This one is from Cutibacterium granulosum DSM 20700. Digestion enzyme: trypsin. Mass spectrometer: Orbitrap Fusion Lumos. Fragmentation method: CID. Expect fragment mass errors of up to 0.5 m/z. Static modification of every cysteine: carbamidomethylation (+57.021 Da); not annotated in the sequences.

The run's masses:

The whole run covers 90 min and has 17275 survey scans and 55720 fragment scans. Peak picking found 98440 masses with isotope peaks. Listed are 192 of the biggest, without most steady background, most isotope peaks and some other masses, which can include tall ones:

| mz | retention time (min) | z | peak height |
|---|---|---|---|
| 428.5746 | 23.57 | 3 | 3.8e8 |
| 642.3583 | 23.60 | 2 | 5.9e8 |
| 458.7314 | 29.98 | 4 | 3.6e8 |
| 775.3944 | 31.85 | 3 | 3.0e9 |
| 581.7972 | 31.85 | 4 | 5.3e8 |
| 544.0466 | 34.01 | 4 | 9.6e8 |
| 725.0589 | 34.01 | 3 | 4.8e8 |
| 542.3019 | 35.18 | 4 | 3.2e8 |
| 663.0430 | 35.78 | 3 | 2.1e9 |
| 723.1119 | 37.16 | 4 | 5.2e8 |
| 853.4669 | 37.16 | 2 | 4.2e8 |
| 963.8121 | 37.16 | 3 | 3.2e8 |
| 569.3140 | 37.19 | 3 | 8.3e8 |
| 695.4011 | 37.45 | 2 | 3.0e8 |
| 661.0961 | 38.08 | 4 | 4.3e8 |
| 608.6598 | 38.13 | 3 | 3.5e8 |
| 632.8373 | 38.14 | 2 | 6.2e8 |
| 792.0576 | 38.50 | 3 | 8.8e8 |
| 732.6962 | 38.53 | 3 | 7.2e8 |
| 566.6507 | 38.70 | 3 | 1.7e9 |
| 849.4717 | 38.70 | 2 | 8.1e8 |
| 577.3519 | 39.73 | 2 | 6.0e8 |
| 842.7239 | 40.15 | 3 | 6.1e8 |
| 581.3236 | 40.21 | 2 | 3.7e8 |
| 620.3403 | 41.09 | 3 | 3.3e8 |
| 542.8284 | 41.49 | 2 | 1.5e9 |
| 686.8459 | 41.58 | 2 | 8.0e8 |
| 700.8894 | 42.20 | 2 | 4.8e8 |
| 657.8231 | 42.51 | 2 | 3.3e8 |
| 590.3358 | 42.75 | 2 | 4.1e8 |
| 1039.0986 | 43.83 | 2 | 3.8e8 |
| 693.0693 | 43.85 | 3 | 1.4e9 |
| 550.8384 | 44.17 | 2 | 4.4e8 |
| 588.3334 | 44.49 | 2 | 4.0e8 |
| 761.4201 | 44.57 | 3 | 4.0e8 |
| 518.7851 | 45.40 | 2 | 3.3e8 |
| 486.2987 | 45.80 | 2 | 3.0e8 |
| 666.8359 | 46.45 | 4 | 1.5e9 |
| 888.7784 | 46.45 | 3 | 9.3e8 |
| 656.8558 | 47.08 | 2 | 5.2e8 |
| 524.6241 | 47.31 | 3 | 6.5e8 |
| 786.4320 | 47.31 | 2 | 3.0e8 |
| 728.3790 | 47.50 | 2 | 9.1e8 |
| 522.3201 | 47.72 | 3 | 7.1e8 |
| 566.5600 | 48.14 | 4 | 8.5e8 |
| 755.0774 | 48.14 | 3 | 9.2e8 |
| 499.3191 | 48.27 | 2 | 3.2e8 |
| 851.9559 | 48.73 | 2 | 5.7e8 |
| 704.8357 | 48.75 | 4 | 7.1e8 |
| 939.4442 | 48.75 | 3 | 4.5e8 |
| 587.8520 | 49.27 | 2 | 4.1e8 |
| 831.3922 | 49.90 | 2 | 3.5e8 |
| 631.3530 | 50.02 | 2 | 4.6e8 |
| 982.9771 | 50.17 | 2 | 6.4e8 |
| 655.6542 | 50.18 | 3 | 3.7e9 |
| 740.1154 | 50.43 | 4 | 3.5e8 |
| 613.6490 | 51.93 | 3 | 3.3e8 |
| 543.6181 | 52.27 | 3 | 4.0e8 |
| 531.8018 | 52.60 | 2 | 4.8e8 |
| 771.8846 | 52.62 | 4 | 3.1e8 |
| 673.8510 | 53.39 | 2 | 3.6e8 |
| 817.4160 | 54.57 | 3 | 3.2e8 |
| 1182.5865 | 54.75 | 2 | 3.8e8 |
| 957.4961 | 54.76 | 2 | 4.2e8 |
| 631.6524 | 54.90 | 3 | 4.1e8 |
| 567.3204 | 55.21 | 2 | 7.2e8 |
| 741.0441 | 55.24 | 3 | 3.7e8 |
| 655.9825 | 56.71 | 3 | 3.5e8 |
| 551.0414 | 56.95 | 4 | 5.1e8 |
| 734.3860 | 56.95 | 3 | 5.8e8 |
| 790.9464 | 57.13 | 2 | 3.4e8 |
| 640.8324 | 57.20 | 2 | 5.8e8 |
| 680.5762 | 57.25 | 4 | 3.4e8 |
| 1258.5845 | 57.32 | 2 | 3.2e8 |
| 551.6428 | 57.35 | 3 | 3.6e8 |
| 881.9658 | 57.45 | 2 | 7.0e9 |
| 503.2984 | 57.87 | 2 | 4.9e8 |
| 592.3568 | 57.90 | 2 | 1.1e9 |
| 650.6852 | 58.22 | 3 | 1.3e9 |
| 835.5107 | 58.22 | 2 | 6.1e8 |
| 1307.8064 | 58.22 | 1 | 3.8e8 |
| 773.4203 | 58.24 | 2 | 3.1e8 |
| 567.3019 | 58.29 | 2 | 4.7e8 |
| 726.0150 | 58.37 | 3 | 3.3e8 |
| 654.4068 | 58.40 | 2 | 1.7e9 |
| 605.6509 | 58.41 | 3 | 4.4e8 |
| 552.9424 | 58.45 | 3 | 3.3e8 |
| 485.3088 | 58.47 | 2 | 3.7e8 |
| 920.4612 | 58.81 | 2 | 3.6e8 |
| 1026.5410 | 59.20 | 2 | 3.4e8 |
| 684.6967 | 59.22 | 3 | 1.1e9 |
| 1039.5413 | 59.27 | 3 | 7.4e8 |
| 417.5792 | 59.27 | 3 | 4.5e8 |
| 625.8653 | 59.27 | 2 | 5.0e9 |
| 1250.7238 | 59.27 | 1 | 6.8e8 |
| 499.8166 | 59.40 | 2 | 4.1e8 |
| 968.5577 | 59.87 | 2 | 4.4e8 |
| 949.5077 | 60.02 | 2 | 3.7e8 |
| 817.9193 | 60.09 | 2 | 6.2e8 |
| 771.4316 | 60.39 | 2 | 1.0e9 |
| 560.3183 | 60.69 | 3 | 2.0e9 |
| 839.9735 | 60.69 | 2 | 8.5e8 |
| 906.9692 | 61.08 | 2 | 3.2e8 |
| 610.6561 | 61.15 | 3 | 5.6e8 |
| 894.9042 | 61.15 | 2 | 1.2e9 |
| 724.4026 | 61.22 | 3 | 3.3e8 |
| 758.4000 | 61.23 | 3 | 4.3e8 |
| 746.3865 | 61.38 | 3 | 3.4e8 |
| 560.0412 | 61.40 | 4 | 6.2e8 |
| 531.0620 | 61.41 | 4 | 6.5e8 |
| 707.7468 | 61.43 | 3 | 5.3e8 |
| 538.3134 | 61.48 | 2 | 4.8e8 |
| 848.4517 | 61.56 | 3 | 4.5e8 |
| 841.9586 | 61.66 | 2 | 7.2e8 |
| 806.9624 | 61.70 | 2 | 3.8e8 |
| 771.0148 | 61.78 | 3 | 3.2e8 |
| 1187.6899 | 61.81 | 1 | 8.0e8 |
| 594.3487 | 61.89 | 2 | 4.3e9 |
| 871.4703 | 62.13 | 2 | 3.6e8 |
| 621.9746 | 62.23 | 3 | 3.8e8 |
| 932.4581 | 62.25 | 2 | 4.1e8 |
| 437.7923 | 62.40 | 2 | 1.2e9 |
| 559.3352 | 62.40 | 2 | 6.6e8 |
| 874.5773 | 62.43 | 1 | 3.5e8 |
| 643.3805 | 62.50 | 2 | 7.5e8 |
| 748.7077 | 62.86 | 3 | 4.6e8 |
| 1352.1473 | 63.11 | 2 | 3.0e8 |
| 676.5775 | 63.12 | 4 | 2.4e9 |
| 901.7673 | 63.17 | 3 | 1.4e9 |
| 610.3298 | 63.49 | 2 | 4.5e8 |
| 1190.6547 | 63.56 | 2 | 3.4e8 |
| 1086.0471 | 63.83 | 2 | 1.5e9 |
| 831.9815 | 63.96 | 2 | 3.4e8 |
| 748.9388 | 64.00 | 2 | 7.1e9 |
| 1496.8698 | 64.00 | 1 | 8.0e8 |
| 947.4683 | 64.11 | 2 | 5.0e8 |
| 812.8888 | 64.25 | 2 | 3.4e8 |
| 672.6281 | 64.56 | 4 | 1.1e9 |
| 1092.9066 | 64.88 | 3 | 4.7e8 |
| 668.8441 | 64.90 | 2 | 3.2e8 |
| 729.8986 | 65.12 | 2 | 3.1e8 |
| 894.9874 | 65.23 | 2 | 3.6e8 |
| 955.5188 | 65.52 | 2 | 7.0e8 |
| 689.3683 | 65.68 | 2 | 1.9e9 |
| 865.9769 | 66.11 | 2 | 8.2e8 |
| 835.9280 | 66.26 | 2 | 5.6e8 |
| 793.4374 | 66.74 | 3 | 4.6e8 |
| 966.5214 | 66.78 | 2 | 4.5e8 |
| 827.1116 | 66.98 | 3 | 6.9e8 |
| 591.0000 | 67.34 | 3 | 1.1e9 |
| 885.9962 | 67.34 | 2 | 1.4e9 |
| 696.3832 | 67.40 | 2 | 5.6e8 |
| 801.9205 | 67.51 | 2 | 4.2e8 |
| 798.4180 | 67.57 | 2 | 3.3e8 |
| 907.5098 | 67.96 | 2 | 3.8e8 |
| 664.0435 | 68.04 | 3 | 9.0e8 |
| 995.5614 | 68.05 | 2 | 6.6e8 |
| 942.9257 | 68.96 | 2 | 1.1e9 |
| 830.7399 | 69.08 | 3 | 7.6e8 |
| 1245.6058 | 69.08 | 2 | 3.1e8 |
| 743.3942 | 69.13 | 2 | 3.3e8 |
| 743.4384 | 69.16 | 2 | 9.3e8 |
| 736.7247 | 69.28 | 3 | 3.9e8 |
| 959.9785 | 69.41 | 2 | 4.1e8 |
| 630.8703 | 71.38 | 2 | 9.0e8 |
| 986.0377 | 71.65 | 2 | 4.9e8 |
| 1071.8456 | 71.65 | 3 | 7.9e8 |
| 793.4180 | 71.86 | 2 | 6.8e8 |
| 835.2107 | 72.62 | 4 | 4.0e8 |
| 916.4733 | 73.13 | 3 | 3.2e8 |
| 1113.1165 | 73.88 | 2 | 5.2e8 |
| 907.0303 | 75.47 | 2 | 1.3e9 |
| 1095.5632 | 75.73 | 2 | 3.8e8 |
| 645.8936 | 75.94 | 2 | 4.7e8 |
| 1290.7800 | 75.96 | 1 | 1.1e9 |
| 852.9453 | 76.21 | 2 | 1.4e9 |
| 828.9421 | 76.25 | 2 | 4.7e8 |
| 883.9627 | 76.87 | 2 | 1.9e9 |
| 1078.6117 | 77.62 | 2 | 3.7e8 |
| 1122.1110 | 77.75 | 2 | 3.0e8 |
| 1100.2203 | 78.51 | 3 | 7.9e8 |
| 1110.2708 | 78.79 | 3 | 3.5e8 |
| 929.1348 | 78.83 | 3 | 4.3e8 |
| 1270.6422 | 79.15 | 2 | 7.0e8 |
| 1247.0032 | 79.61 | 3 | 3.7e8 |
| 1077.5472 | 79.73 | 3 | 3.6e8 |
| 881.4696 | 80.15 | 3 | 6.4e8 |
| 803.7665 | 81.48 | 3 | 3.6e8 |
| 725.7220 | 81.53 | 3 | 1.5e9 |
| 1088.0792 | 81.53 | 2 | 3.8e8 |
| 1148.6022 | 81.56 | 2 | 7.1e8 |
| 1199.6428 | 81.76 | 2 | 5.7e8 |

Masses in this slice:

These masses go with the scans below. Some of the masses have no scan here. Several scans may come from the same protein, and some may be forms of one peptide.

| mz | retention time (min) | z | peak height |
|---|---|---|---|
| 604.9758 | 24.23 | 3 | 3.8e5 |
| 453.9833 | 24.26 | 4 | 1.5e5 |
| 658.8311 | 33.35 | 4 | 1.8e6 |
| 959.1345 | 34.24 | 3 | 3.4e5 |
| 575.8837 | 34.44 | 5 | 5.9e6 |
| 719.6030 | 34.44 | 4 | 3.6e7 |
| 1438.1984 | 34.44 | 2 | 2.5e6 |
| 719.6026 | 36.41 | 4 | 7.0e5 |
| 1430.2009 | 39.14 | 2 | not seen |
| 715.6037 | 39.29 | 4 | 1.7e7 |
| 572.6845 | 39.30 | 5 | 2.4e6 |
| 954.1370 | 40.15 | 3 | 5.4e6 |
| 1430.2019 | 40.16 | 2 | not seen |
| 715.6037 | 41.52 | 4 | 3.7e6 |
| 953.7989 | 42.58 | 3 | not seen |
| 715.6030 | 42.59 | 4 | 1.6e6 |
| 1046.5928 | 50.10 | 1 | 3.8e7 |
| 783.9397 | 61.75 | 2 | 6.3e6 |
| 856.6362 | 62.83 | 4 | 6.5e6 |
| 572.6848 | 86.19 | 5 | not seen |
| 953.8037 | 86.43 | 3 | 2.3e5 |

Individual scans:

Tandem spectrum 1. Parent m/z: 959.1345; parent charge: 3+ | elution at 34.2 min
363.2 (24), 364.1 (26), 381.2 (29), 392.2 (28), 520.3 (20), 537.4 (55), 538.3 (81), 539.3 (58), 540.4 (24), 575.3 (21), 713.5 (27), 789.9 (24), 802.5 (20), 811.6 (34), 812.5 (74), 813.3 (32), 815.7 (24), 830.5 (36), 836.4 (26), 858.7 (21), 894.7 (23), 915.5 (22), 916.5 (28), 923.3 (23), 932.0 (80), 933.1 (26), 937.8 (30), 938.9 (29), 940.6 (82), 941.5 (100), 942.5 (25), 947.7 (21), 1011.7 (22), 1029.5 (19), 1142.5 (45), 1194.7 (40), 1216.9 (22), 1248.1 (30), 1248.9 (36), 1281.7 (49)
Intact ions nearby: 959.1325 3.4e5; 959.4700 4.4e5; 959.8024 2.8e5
What each peak is: y12 at 1281.7; y20 2+ or b10-H2O at 1142.5; y11 at 1194.7; b22 3+ at 830.5; y22 2+ at 1248.1; b3 at 381.2; b8-NH3 or y24 3+ at 916.5; b3-NH3 at 364.1; y7 at 836.4; b3-H2O at 363.2; y14 2+ at 789.9; b18-H2O 2+ at 1011.7; y15 2+ at 858.7; b5-H2O at 575.3; b9-H2O at 1029.5
Match: ENHPDVQINLHCHSTTGVTM(ox)VTLQK
Confidence: 90%

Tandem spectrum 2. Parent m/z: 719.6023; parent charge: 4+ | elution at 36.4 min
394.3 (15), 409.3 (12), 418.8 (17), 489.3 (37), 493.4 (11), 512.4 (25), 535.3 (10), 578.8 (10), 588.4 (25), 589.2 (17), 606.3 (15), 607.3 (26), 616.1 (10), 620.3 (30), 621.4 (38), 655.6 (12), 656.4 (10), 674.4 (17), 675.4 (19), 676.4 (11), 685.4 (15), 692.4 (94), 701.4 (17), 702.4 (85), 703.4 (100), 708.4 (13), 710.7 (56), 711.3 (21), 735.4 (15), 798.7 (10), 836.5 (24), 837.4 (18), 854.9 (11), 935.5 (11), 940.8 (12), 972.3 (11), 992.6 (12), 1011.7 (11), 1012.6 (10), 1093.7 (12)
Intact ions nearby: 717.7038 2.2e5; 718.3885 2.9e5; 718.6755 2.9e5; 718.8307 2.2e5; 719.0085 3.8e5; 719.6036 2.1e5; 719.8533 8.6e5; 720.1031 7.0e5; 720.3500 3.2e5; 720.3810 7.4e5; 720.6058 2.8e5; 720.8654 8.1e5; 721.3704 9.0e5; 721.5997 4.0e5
What each peak is: b6 at 692.4; y4 at 489.3; y5 at 588.4; y7 at 836.5; y7 2+ at 418.8; y6 at 735.4; y9 at 992.6; y10 at 1093.7; b18-H2O 2+ at 1011.7; y8 at 935.5; y17 2+ at 972.3
Match: ENHPDVQINLHCHSTTGVTM(ox)VTLQK
Confidence: 90%

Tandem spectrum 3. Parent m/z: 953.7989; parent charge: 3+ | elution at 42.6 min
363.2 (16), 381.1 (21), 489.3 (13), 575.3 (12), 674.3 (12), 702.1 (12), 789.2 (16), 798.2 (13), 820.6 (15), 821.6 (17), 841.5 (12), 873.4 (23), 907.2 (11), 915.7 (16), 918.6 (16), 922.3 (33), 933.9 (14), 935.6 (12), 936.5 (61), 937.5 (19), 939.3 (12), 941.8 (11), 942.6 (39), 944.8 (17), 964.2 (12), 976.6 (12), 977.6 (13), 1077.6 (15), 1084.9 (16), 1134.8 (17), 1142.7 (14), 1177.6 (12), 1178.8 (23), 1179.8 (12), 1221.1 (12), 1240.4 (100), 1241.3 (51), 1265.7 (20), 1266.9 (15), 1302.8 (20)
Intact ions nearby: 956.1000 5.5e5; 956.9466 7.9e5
Compared with scan 2, the neutral mass is about 16.01 Da lighter. Recurring here: scan 2's y4. Moved by the same mass, divided by the ion's charge: scan 2's y7 to 820.6, y9 to 976.6, y10 to 1077.6, y17 2+ to 964.2.
What each peak is: y22 2+ at 1240.4; b16 2+ at 942.6; y11 at 1178.8; b3 at 381.1; y12 at 1265.7; y19 2+ at 1084.9; b3-H2O at 363.2; y7 at 820.6; y12 iso1 at 1266.9; y10 at 1077.6; b10-H2O at 1142.7; b13 2+ at 798.2; y4 at 489.3; y13 2+ at 702.1; b5-H2O at 575.3; b14 2+ or y15-H2O 2+ at 841.5; y9 at 976.6; y17 2+ at 964.2; y11 iso1 at 1179.8; y16 2+ at 907.2
Match: ENHPDVQINLHCHSTTGVTMVTLQK
Confidence: 90%

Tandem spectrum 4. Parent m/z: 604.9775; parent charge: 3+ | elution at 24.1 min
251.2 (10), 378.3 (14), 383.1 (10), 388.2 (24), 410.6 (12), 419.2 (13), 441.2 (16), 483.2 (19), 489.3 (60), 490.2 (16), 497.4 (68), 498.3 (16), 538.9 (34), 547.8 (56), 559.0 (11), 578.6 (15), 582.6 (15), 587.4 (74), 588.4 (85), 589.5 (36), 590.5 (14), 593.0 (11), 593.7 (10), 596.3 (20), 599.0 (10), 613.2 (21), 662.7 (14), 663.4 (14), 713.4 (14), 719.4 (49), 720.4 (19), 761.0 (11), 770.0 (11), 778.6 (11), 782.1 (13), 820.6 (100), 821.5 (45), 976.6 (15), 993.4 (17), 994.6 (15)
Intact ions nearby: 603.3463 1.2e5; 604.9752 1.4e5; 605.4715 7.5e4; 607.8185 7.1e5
Against scan 3, this peptide measures about 1046.46 Da lighter. Shared peaks include scan 3's y4, y7 and y9. Moved by the same mass, divided by the ion's charge: that scan's b16 2+ to 419.2 (b7 2+ here).
What each peak is: y7 at 820.6; y5 at 588.4; b9 2+ at 497.4; y4 at 489.3; b10 2+ at 547.8; y6 at 719.4; y7 iso1 at 821.5; y5 iso1 at 589.5; b10-H2O 2+ or y10 2+ at 538.9; y3 at 388.2; b11 2+ at 613.2; y6 iso1 at 720.4; b9 at 993.4; y4 iso1 at 490.2; y9 at 976.6; b13 2+ at 713.4; b12 2+ at 662.7; b7 2+ at 419.2; y14 2+ at 782.1; b14-H2O 2+ at 761.0; b14 2+ at 770.0; a3 at 383.1; b2 at 251.2
Match: LHCHSTTGVTMVTLQK
Confidence: 99%

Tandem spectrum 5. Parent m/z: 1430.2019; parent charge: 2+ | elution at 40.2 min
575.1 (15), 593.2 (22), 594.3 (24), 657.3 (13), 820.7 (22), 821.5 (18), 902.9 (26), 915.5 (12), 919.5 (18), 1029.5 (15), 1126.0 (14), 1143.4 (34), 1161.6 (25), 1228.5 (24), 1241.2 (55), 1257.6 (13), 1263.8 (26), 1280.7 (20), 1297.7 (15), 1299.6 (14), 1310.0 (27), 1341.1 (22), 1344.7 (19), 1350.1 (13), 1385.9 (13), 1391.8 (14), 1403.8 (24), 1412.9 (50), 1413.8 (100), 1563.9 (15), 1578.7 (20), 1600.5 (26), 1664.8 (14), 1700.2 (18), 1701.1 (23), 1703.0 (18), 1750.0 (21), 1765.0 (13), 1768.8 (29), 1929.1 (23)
What each peak is: y15 iso1 at 1701.1; y7 or b7 at 820.7; b11-NH3 at 1280.7; y15 at 1700.2; b9-H2O at 1029.5; b11 at 1297.7; b14-NH3 at 1664.8; b15-H2O at 1765.0; y13-NH3 at 1385.9
Match: ENHPDVQINLHCHSTTGVTMVTLQK
Confidence: 60%
Competing matches: other, probability 40%

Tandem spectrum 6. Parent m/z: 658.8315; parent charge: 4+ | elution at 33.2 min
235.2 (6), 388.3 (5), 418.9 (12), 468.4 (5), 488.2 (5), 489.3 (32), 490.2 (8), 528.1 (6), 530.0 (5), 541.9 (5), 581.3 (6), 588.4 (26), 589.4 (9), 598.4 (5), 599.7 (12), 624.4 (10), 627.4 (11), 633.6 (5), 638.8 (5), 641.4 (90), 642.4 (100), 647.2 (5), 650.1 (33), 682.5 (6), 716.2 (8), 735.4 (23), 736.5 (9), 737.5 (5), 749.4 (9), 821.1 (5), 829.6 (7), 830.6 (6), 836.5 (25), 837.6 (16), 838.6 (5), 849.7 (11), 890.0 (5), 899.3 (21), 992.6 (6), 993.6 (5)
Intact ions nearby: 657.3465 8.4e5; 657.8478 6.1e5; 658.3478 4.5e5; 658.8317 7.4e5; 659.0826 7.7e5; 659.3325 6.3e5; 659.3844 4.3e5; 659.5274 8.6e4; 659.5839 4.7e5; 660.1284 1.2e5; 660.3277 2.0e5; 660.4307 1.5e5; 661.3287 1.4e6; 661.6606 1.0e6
Against scan 2, the neutral mass is about 243.08 Da lighter. Shared peaks include scan 2's y4, y5, y6, y7, y7 2+ and y9.
What each peak is: y17-H2O 3+ at 642.4; y12 2+ at 641.4; y4 at 489.3; y5 at 588.4; y7 at 836.5; y6 at 735.4; b16 2+ at 899.3; y7 iso1 at 837.6; b16 3+ at 599.7; y7 2+ at 418.9; b15 2+ or y15-H2O 2+ at 849.7; y6 iso1 at 736.5; y5 iso1 at 589.4; b20 3+ at 749.4; y4 iso1 at 490.2; b2 at 235.2; y9 at 992.6; y8 2+ at 468.4; b14 2+ at 821.1; y3 at 388.3; b16-H2O 2+ at 890.0
Match: HPDVQINLHCHSTTGVTM(ox)VTLQK
Confidence: 99%

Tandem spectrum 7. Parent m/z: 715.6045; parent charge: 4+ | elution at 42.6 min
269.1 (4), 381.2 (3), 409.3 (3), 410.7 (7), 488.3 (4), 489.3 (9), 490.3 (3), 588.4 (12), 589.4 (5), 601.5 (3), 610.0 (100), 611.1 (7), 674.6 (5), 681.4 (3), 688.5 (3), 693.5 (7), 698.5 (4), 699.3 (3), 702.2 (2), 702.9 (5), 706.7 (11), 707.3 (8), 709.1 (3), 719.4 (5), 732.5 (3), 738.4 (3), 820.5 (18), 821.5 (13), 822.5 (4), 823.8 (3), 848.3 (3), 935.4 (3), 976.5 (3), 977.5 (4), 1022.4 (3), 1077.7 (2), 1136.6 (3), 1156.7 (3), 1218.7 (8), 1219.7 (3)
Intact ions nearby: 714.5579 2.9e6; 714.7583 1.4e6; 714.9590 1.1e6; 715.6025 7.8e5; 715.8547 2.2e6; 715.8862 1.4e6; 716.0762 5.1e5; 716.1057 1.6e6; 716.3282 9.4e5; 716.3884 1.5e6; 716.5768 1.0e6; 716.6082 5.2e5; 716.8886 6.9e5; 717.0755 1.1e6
The same neutral mass as scan 3, in a different charge state and at about the same time. Shared peaks include scan 3's b3, y4, y7, y9 and y10.
What each peak is: y7 at 820.5; y5 at 588.4; y4 at 489.3; y5 iso1 at 589.4; y6 at 719.4; b3 at 381.2; b20 2+ at 1136.6; y4 iso1 at 490.3; y9 at 976.5; y10 at 1077.7
Match: ENHPDVQINLHCHSTTGVTMVTLQK
Confidence: 90%

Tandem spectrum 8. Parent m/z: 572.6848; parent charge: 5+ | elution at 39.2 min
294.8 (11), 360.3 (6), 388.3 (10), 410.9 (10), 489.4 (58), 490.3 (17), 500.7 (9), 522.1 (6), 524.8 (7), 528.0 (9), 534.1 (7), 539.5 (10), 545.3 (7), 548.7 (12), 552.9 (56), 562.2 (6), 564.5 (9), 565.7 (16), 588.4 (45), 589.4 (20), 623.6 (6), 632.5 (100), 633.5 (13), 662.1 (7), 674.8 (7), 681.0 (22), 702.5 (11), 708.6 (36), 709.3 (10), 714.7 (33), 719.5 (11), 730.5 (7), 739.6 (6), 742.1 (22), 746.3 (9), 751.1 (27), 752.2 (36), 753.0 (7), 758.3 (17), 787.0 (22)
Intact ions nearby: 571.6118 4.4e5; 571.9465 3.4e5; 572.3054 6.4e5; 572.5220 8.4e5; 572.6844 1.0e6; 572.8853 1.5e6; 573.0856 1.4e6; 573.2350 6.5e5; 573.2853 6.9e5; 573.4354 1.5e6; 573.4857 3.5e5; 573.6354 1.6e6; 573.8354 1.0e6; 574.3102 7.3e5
Same neutral mass as scan 7, in a different charge state, but 3 min earlier. Shared peaks include scan 7's y4, y5 and y6.
What each peak is: y4 at 489.4; y5 at 588.4; b19 3+ at 714.7; y18 3+ or b18 3+ at 681.0; y5 iso1 at 589.4; b20 3+ at 758.3; y4 iso1 at 490.3; y6 at 719.5; y5 2+ at 294.8; y3 at 388.3; y10 2+ at 539.5; b7 2+ or y7 2+ at 410.9; y6 2+ at 360.3
Match: ENHPDVQINLHCHSTTGVTMVTLQK
Confidence: 90%

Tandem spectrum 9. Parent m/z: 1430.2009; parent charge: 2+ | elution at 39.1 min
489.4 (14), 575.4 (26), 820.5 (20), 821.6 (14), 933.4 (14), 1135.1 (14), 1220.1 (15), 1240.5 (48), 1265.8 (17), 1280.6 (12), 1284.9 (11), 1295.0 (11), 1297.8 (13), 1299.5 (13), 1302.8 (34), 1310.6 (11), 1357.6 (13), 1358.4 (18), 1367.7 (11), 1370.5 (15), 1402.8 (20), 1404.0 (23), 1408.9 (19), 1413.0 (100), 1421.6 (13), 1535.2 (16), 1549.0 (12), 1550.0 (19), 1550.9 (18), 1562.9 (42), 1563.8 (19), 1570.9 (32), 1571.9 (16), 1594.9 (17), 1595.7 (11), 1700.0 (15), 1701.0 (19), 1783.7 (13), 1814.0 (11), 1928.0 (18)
Same neutral mass as scan 3, in a different charge state, but 3 min earlier. Shared peaks include that scan's y4, y12 and y22 2+.
What each peak is: y22 2+ at 1240.5; y14 at 1562.9; b5-H2O at 575.4; y13 at 1402.8; y7 or b7 at 820.5; y15 iso1 at 1701.0; y14 iso1 at 1563.8; y12 at 1265.8; b13 at 1594.9; y15 at 1700.0; y4 at 489.4; b8 at 933.4; b11 at 1297.8; b11-NH3 at 1280.6
Match: ENHPDVQINLHCHSTTGVTMVTLQK
Confidence: 90%

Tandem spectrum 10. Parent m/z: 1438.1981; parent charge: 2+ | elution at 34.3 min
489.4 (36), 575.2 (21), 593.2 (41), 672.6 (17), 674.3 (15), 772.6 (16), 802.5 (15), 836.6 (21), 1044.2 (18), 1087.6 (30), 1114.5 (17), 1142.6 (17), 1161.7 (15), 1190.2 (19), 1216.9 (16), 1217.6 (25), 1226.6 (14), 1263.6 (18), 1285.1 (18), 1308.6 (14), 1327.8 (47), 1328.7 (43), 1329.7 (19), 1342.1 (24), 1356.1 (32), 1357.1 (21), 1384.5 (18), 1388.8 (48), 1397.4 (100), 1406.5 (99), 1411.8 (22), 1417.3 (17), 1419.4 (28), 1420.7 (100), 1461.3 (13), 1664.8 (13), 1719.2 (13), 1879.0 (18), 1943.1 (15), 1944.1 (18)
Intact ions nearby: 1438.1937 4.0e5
What each peak is: b5 at 593.2; y4 at 489.4; b5-H2O at 575.2; y7 at 836.6; y12-H2O at 1263.6; y17 iso1 at 1944.1; b10-H2O at 1142.6; b7-H2O at 802.5; b6-H2O at 674.3; y17 at 1943.1; b14-NH3 at 1664.8
Match: ENHPDVQINLHCHSTTGVTM(ox)VTLQK
Confidence: 60%
Competing matches: other, probability 40%

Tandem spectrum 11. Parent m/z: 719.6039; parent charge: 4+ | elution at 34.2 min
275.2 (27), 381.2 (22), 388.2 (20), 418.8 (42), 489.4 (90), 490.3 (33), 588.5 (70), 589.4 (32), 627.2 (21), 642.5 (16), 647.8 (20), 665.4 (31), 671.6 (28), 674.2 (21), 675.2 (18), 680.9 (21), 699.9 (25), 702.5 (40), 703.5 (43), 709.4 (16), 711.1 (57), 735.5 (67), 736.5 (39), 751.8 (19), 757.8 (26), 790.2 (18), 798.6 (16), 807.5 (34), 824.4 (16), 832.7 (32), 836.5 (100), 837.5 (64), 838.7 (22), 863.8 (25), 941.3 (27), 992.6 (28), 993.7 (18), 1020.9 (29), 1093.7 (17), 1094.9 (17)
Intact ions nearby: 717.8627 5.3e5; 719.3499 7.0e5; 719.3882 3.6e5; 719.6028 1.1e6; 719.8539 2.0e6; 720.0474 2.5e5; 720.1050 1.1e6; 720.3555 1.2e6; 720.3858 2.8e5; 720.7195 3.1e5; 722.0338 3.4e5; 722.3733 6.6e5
Same neutral mass as scan 1, at another charge and at about the same time. Recurring here: that scan's b3, y7 and y14 2+.
What each peak is: y7 at 836.5; y4 at 489.4; y5 at 588.5; y6 at 735.5; y7 iso1 at 837.5; y7 2+ at 418.8; y6 iso1 at 736.5; y4 iso1 at 490.3; y5 iso1 at 589.4; b18 2+ at 1020.9; y9 at 992.6; y2 at 275.2; b3 at 381.2; b18 3+ at 680.9; y3 at 388.2; b17 3+ at 647.8; y9 iso1 at 993.7; y14 2+ at 790.2; y10 at 1093.7
Match: ENHPDVQINLHCHSTTGVTM(ox)VTLQK
Confidence: 99%

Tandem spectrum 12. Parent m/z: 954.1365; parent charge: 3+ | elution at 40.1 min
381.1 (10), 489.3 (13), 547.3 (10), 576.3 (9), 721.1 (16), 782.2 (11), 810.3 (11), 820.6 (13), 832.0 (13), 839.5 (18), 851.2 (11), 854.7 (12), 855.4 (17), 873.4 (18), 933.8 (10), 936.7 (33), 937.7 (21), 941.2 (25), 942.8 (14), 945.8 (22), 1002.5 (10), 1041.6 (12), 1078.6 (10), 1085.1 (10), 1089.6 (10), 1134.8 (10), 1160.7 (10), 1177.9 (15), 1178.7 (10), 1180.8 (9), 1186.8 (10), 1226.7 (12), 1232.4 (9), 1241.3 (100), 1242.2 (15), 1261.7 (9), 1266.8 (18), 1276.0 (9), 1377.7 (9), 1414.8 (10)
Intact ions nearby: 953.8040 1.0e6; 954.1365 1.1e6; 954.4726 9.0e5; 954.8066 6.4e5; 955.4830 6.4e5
What each peak is: b16 2+ at 942.8; y4 at 489.3; y7 or b7 at 820.6; y14 2+ at 782.2; b10 at 1160.7; b3 at 381.1; b5-NH3 at 576.3
Match: ENHPDVQINLHCHSTTGVTMVTLQK selected as M+1
Confidence: 55%
Competing matches: ENHPDVQIN(deam)LHCHSTTGVTMVTLQK, probability 10%; ENHPDVQINLHCHSTTGVTMVTLQ(deam)K, probability 5%; other, probability 30%

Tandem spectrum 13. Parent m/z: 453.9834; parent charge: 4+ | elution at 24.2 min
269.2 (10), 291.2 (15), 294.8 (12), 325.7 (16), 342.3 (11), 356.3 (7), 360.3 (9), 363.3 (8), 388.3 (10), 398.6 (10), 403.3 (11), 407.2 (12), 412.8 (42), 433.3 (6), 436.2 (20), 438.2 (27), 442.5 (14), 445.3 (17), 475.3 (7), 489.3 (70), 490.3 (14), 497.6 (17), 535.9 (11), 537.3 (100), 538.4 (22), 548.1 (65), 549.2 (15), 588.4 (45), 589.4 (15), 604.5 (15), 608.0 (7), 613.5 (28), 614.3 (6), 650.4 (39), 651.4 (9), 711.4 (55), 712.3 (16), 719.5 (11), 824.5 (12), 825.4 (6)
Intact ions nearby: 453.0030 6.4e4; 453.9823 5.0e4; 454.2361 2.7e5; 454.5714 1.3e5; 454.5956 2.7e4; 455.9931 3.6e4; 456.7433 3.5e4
Same neutral mass as scan 4, at another charge and at about the same time. Shared peaks include that scan's b9 2+, b11 2+, y3, y4, y5 and y6.
What each peak is: y4 at 489.3; b4 or b10 2+ at 548.1; y5 at 588.4; b11 2+ at 613.5; b9 2+ at 497.6; y5 iso1 at 589.4; y4 iso1 at 490.3; b12 3+ at 442.5; y5 2+ at 294.8; y6 at 719.5; y3 at 388.3
Match: LHCHSTTGVTMVTLQK
Confidence: 90%

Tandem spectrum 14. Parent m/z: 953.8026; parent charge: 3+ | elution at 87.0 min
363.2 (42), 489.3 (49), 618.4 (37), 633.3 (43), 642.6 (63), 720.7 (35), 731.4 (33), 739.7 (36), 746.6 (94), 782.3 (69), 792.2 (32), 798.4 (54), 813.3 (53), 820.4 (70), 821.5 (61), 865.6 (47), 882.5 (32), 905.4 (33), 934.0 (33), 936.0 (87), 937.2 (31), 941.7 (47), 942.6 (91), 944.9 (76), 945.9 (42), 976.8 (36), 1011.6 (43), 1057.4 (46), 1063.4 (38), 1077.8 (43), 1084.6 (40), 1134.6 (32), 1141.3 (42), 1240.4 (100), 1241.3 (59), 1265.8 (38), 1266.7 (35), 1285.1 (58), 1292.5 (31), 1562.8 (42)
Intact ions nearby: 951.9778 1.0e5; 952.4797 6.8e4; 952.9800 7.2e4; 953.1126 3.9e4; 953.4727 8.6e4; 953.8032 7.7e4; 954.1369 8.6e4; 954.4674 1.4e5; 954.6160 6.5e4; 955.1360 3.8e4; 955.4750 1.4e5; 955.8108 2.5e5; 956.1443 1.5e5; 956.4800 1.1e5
Same neutral mass as scan 9, in a different charge state, but 48 min later. Shared peaks include scan 9's y4, y12, y14 and y22 2+.
What each peak is: y22 2+ at 1240.4; b16 2+ at 942.6; y7 at 820.4; y14 2+ at 782.3; y4 at 489.3; y12 2+ at 633.3; y10 at 1077.8; b3-H2O at 363.2; y14 at 1562.8; y19 2+ at 1084.6; y12 at 1265.8; y12 iso1 at 1266.7; y20 2+ at 1134.6
Match: ENHPDVQINLHCHSTTGVTMVTLQK
Confidence: 90%

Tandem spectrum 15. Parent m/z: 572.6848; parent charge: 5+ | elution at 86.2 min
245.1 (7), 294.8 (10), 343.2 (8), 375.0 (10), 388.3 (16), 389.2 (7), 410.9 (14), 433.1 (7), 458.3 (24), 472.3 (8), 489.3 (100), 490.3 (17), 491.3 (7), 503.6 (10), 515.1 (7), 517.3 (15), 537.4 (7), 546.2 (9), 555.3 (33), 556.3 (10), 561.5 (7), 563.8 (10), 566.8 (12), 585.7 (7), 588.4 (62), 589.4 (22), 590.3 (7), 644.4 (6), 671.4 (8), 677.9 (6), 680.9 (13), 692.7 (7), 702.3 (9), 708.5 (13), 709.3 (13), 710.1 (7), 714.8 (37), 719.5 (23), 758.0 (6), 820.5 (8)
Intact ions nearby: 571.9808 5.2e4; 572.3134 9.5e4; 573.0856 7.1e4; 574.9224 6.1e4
Same precursor as scan 8, but 47 min later. Recurring here: scan 8's b19 3+, y3, y4, y5, y5 2+ and y6.
What each peak is: y4 at 489.3; y5 at 588.4; b19 3+ at 714.8; y6 at 719.5; y5 iso1 at 589.4; y4 iso1 at 490.3; y3 at 388.3; b7 2+ or y7 2+ at 410.9; y18 3+ or b18 3+ at 680.9; y5 2+ at 294.8; y7 at 820.5; y4-NH3 at 472.3; y4 2+ at 245.1
Match: ENHPDVQINLHCHSTTGVTMVTLQK
Confidence: 90%

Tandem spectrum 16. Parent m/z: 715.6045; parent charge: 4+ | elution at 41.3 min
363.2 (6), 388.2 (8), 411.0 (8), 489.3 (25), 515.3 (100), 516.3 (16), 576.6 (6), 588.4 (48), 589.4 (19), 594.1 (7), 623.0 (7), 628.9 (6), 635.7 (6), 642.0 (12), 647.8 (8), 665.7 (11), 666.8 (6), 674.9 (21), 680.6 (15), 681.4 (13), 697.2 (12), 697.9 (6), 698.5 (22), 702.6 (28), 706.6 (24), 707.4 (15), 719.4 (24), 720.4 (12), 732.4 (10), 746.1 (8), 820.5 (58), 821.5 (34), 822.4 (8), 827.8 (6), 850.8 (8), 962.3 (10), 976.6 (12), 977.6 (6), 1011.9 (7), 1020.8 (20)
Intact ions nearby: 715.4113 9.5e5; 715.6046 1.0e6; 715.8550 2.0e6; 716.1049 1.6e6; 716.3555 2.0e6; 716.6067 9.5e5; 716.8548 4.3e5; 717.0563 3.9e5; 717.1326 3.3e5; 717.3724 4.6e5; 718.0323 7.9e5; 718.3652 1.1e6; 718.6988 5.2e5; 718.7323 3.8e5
The same precursor as scan 7. Shared peaks include that scan's y4, y5, y6, y7 and y9.
What each peak is: y7 at 820.5; y5 at 588.4; y7 iso1 at 821.5; y4 at 489.3; y6 at 719.4; y18 2+ or b18 2+ at 1020.8; y5 iso1 at 589.4; y9 at 976.6; y6 iso1 at 720.4; y3 at 388.2; y7 2+ or b7 2+ at 411.0; b3-H2O at 363.2; y9 iso1 at 977.6
Match: ENHPDVQINLHCHSTTGVTMVTLQK
Confidence: 90%

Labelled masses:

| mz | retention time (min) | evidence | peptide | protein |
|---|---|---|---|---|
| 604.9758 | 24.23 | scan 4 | LHCHSTTGVTMVTLQK | Oxaloacetate decarboxylase (U1FCV3) |
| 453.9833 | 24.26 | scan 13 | LHCHSTTGVTMVTLQK | Oxaloacetate decarboxylase (U1FCV3) |
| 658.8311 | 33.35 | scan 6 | HPDVQINLHCHSTTGVTM(ox)VTLQK | Oxaloacetate decarboxylase (U1FCV3) |
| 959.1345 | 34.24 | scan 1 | ENHPDVQINLHCHSTTGVTM(ox)VTLQK | Oxaloacetate decarboxylase (U1FCV3) |
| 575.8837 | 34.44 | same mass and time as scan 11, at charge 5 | ENHPDVQINLHCHSTTGVTM(ox)VTLQK | Oxaloacetate decarboxylase (U1FCV3) |
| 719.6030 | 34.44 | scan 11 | ENHPDVQINLHCHSTTGVTM(ox)VTLQK | Oxaloacetate decarboxylase (U1FCV3) |
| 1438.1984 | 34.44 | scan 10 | ENHPDVQINLHCHSTTGVTM(ox)VTLQK (uncertain) | Oxaloacetate decarboxylase (U1FCV3), if the peptide is right |
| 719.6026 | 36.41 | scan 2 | ENHPDVQINLHCHSTTGVTM(ox)VTLQK | Oxaloacetate decarboxylase (U1FCV3) |
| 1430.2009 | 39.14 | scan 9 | ENHPDVQINLHCHSTTGVTMVTLQK | Oxaloacetate decarboxylase (U1FCV3) |
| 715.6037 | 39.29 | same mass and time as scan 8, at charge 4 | ENHPDVQINLHCHSTTGVTMVTLQK | Oxaloacetate decarboxylase (U1FCV3) |
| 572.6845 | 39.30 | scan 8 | ENHPDVQINLHCHSTTGVTMVTLQK | Oxaloacetate decarboxylase (U1FCV3) |
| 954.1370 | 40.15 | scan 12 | ENHPDVQINLHCHSTTGVTMVTLQK selected as M+1 (uncertain) | Oxaloacetate decarboxylase (U1FCV3), if the peptide is right |
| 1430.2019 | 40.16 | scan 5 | ENHPDVQINLHCHSTTGVTMVTLQK (uncertain) | Oxaloacetate decarboxylase (U1FCV3), if the peptide is right |
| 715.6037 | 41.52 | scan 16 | ENHPDVQINLHCHSTTGVTMVTLQK | Oxaloacetate decarboxylase (U1FCV3) |
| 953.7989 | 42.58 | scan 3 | ENHPDVQINLHCHSTTGVTMVTLQK | Oxaloacetate decarboxylase (U1FCV3) |
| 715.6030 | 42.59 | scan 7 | ENHPDVQINLHCHSTTGVTMVTLQK | Oxaloacetate decarboxylase (U1FCV3) |
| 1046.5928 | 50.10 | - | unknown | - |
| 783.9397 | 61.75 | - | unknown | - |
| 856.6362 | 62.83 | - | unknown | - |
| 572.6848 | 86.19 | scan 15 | ENHPDVQINLHCHSTTGVTMVTLQK | Oxaloacetate decarboxylase (U1FCV3) |
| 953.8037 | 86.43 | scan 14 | ENHPDVQINLHCHSTTGVTMVTLQK | Oxaloacetate decarboxylase (U1FCV3) |

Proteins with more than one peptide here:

- Scans 1, 2, 3, 4, 6, 7, 8, 9, 11, 13, 14, 15 and 16: 3 peptides of Oxaloacetate decarboxylase (H641_04583, U1FCV3). These scans cover residues 196-220 of its 497 residues. Scans 5, 10 and 12 may belong here too.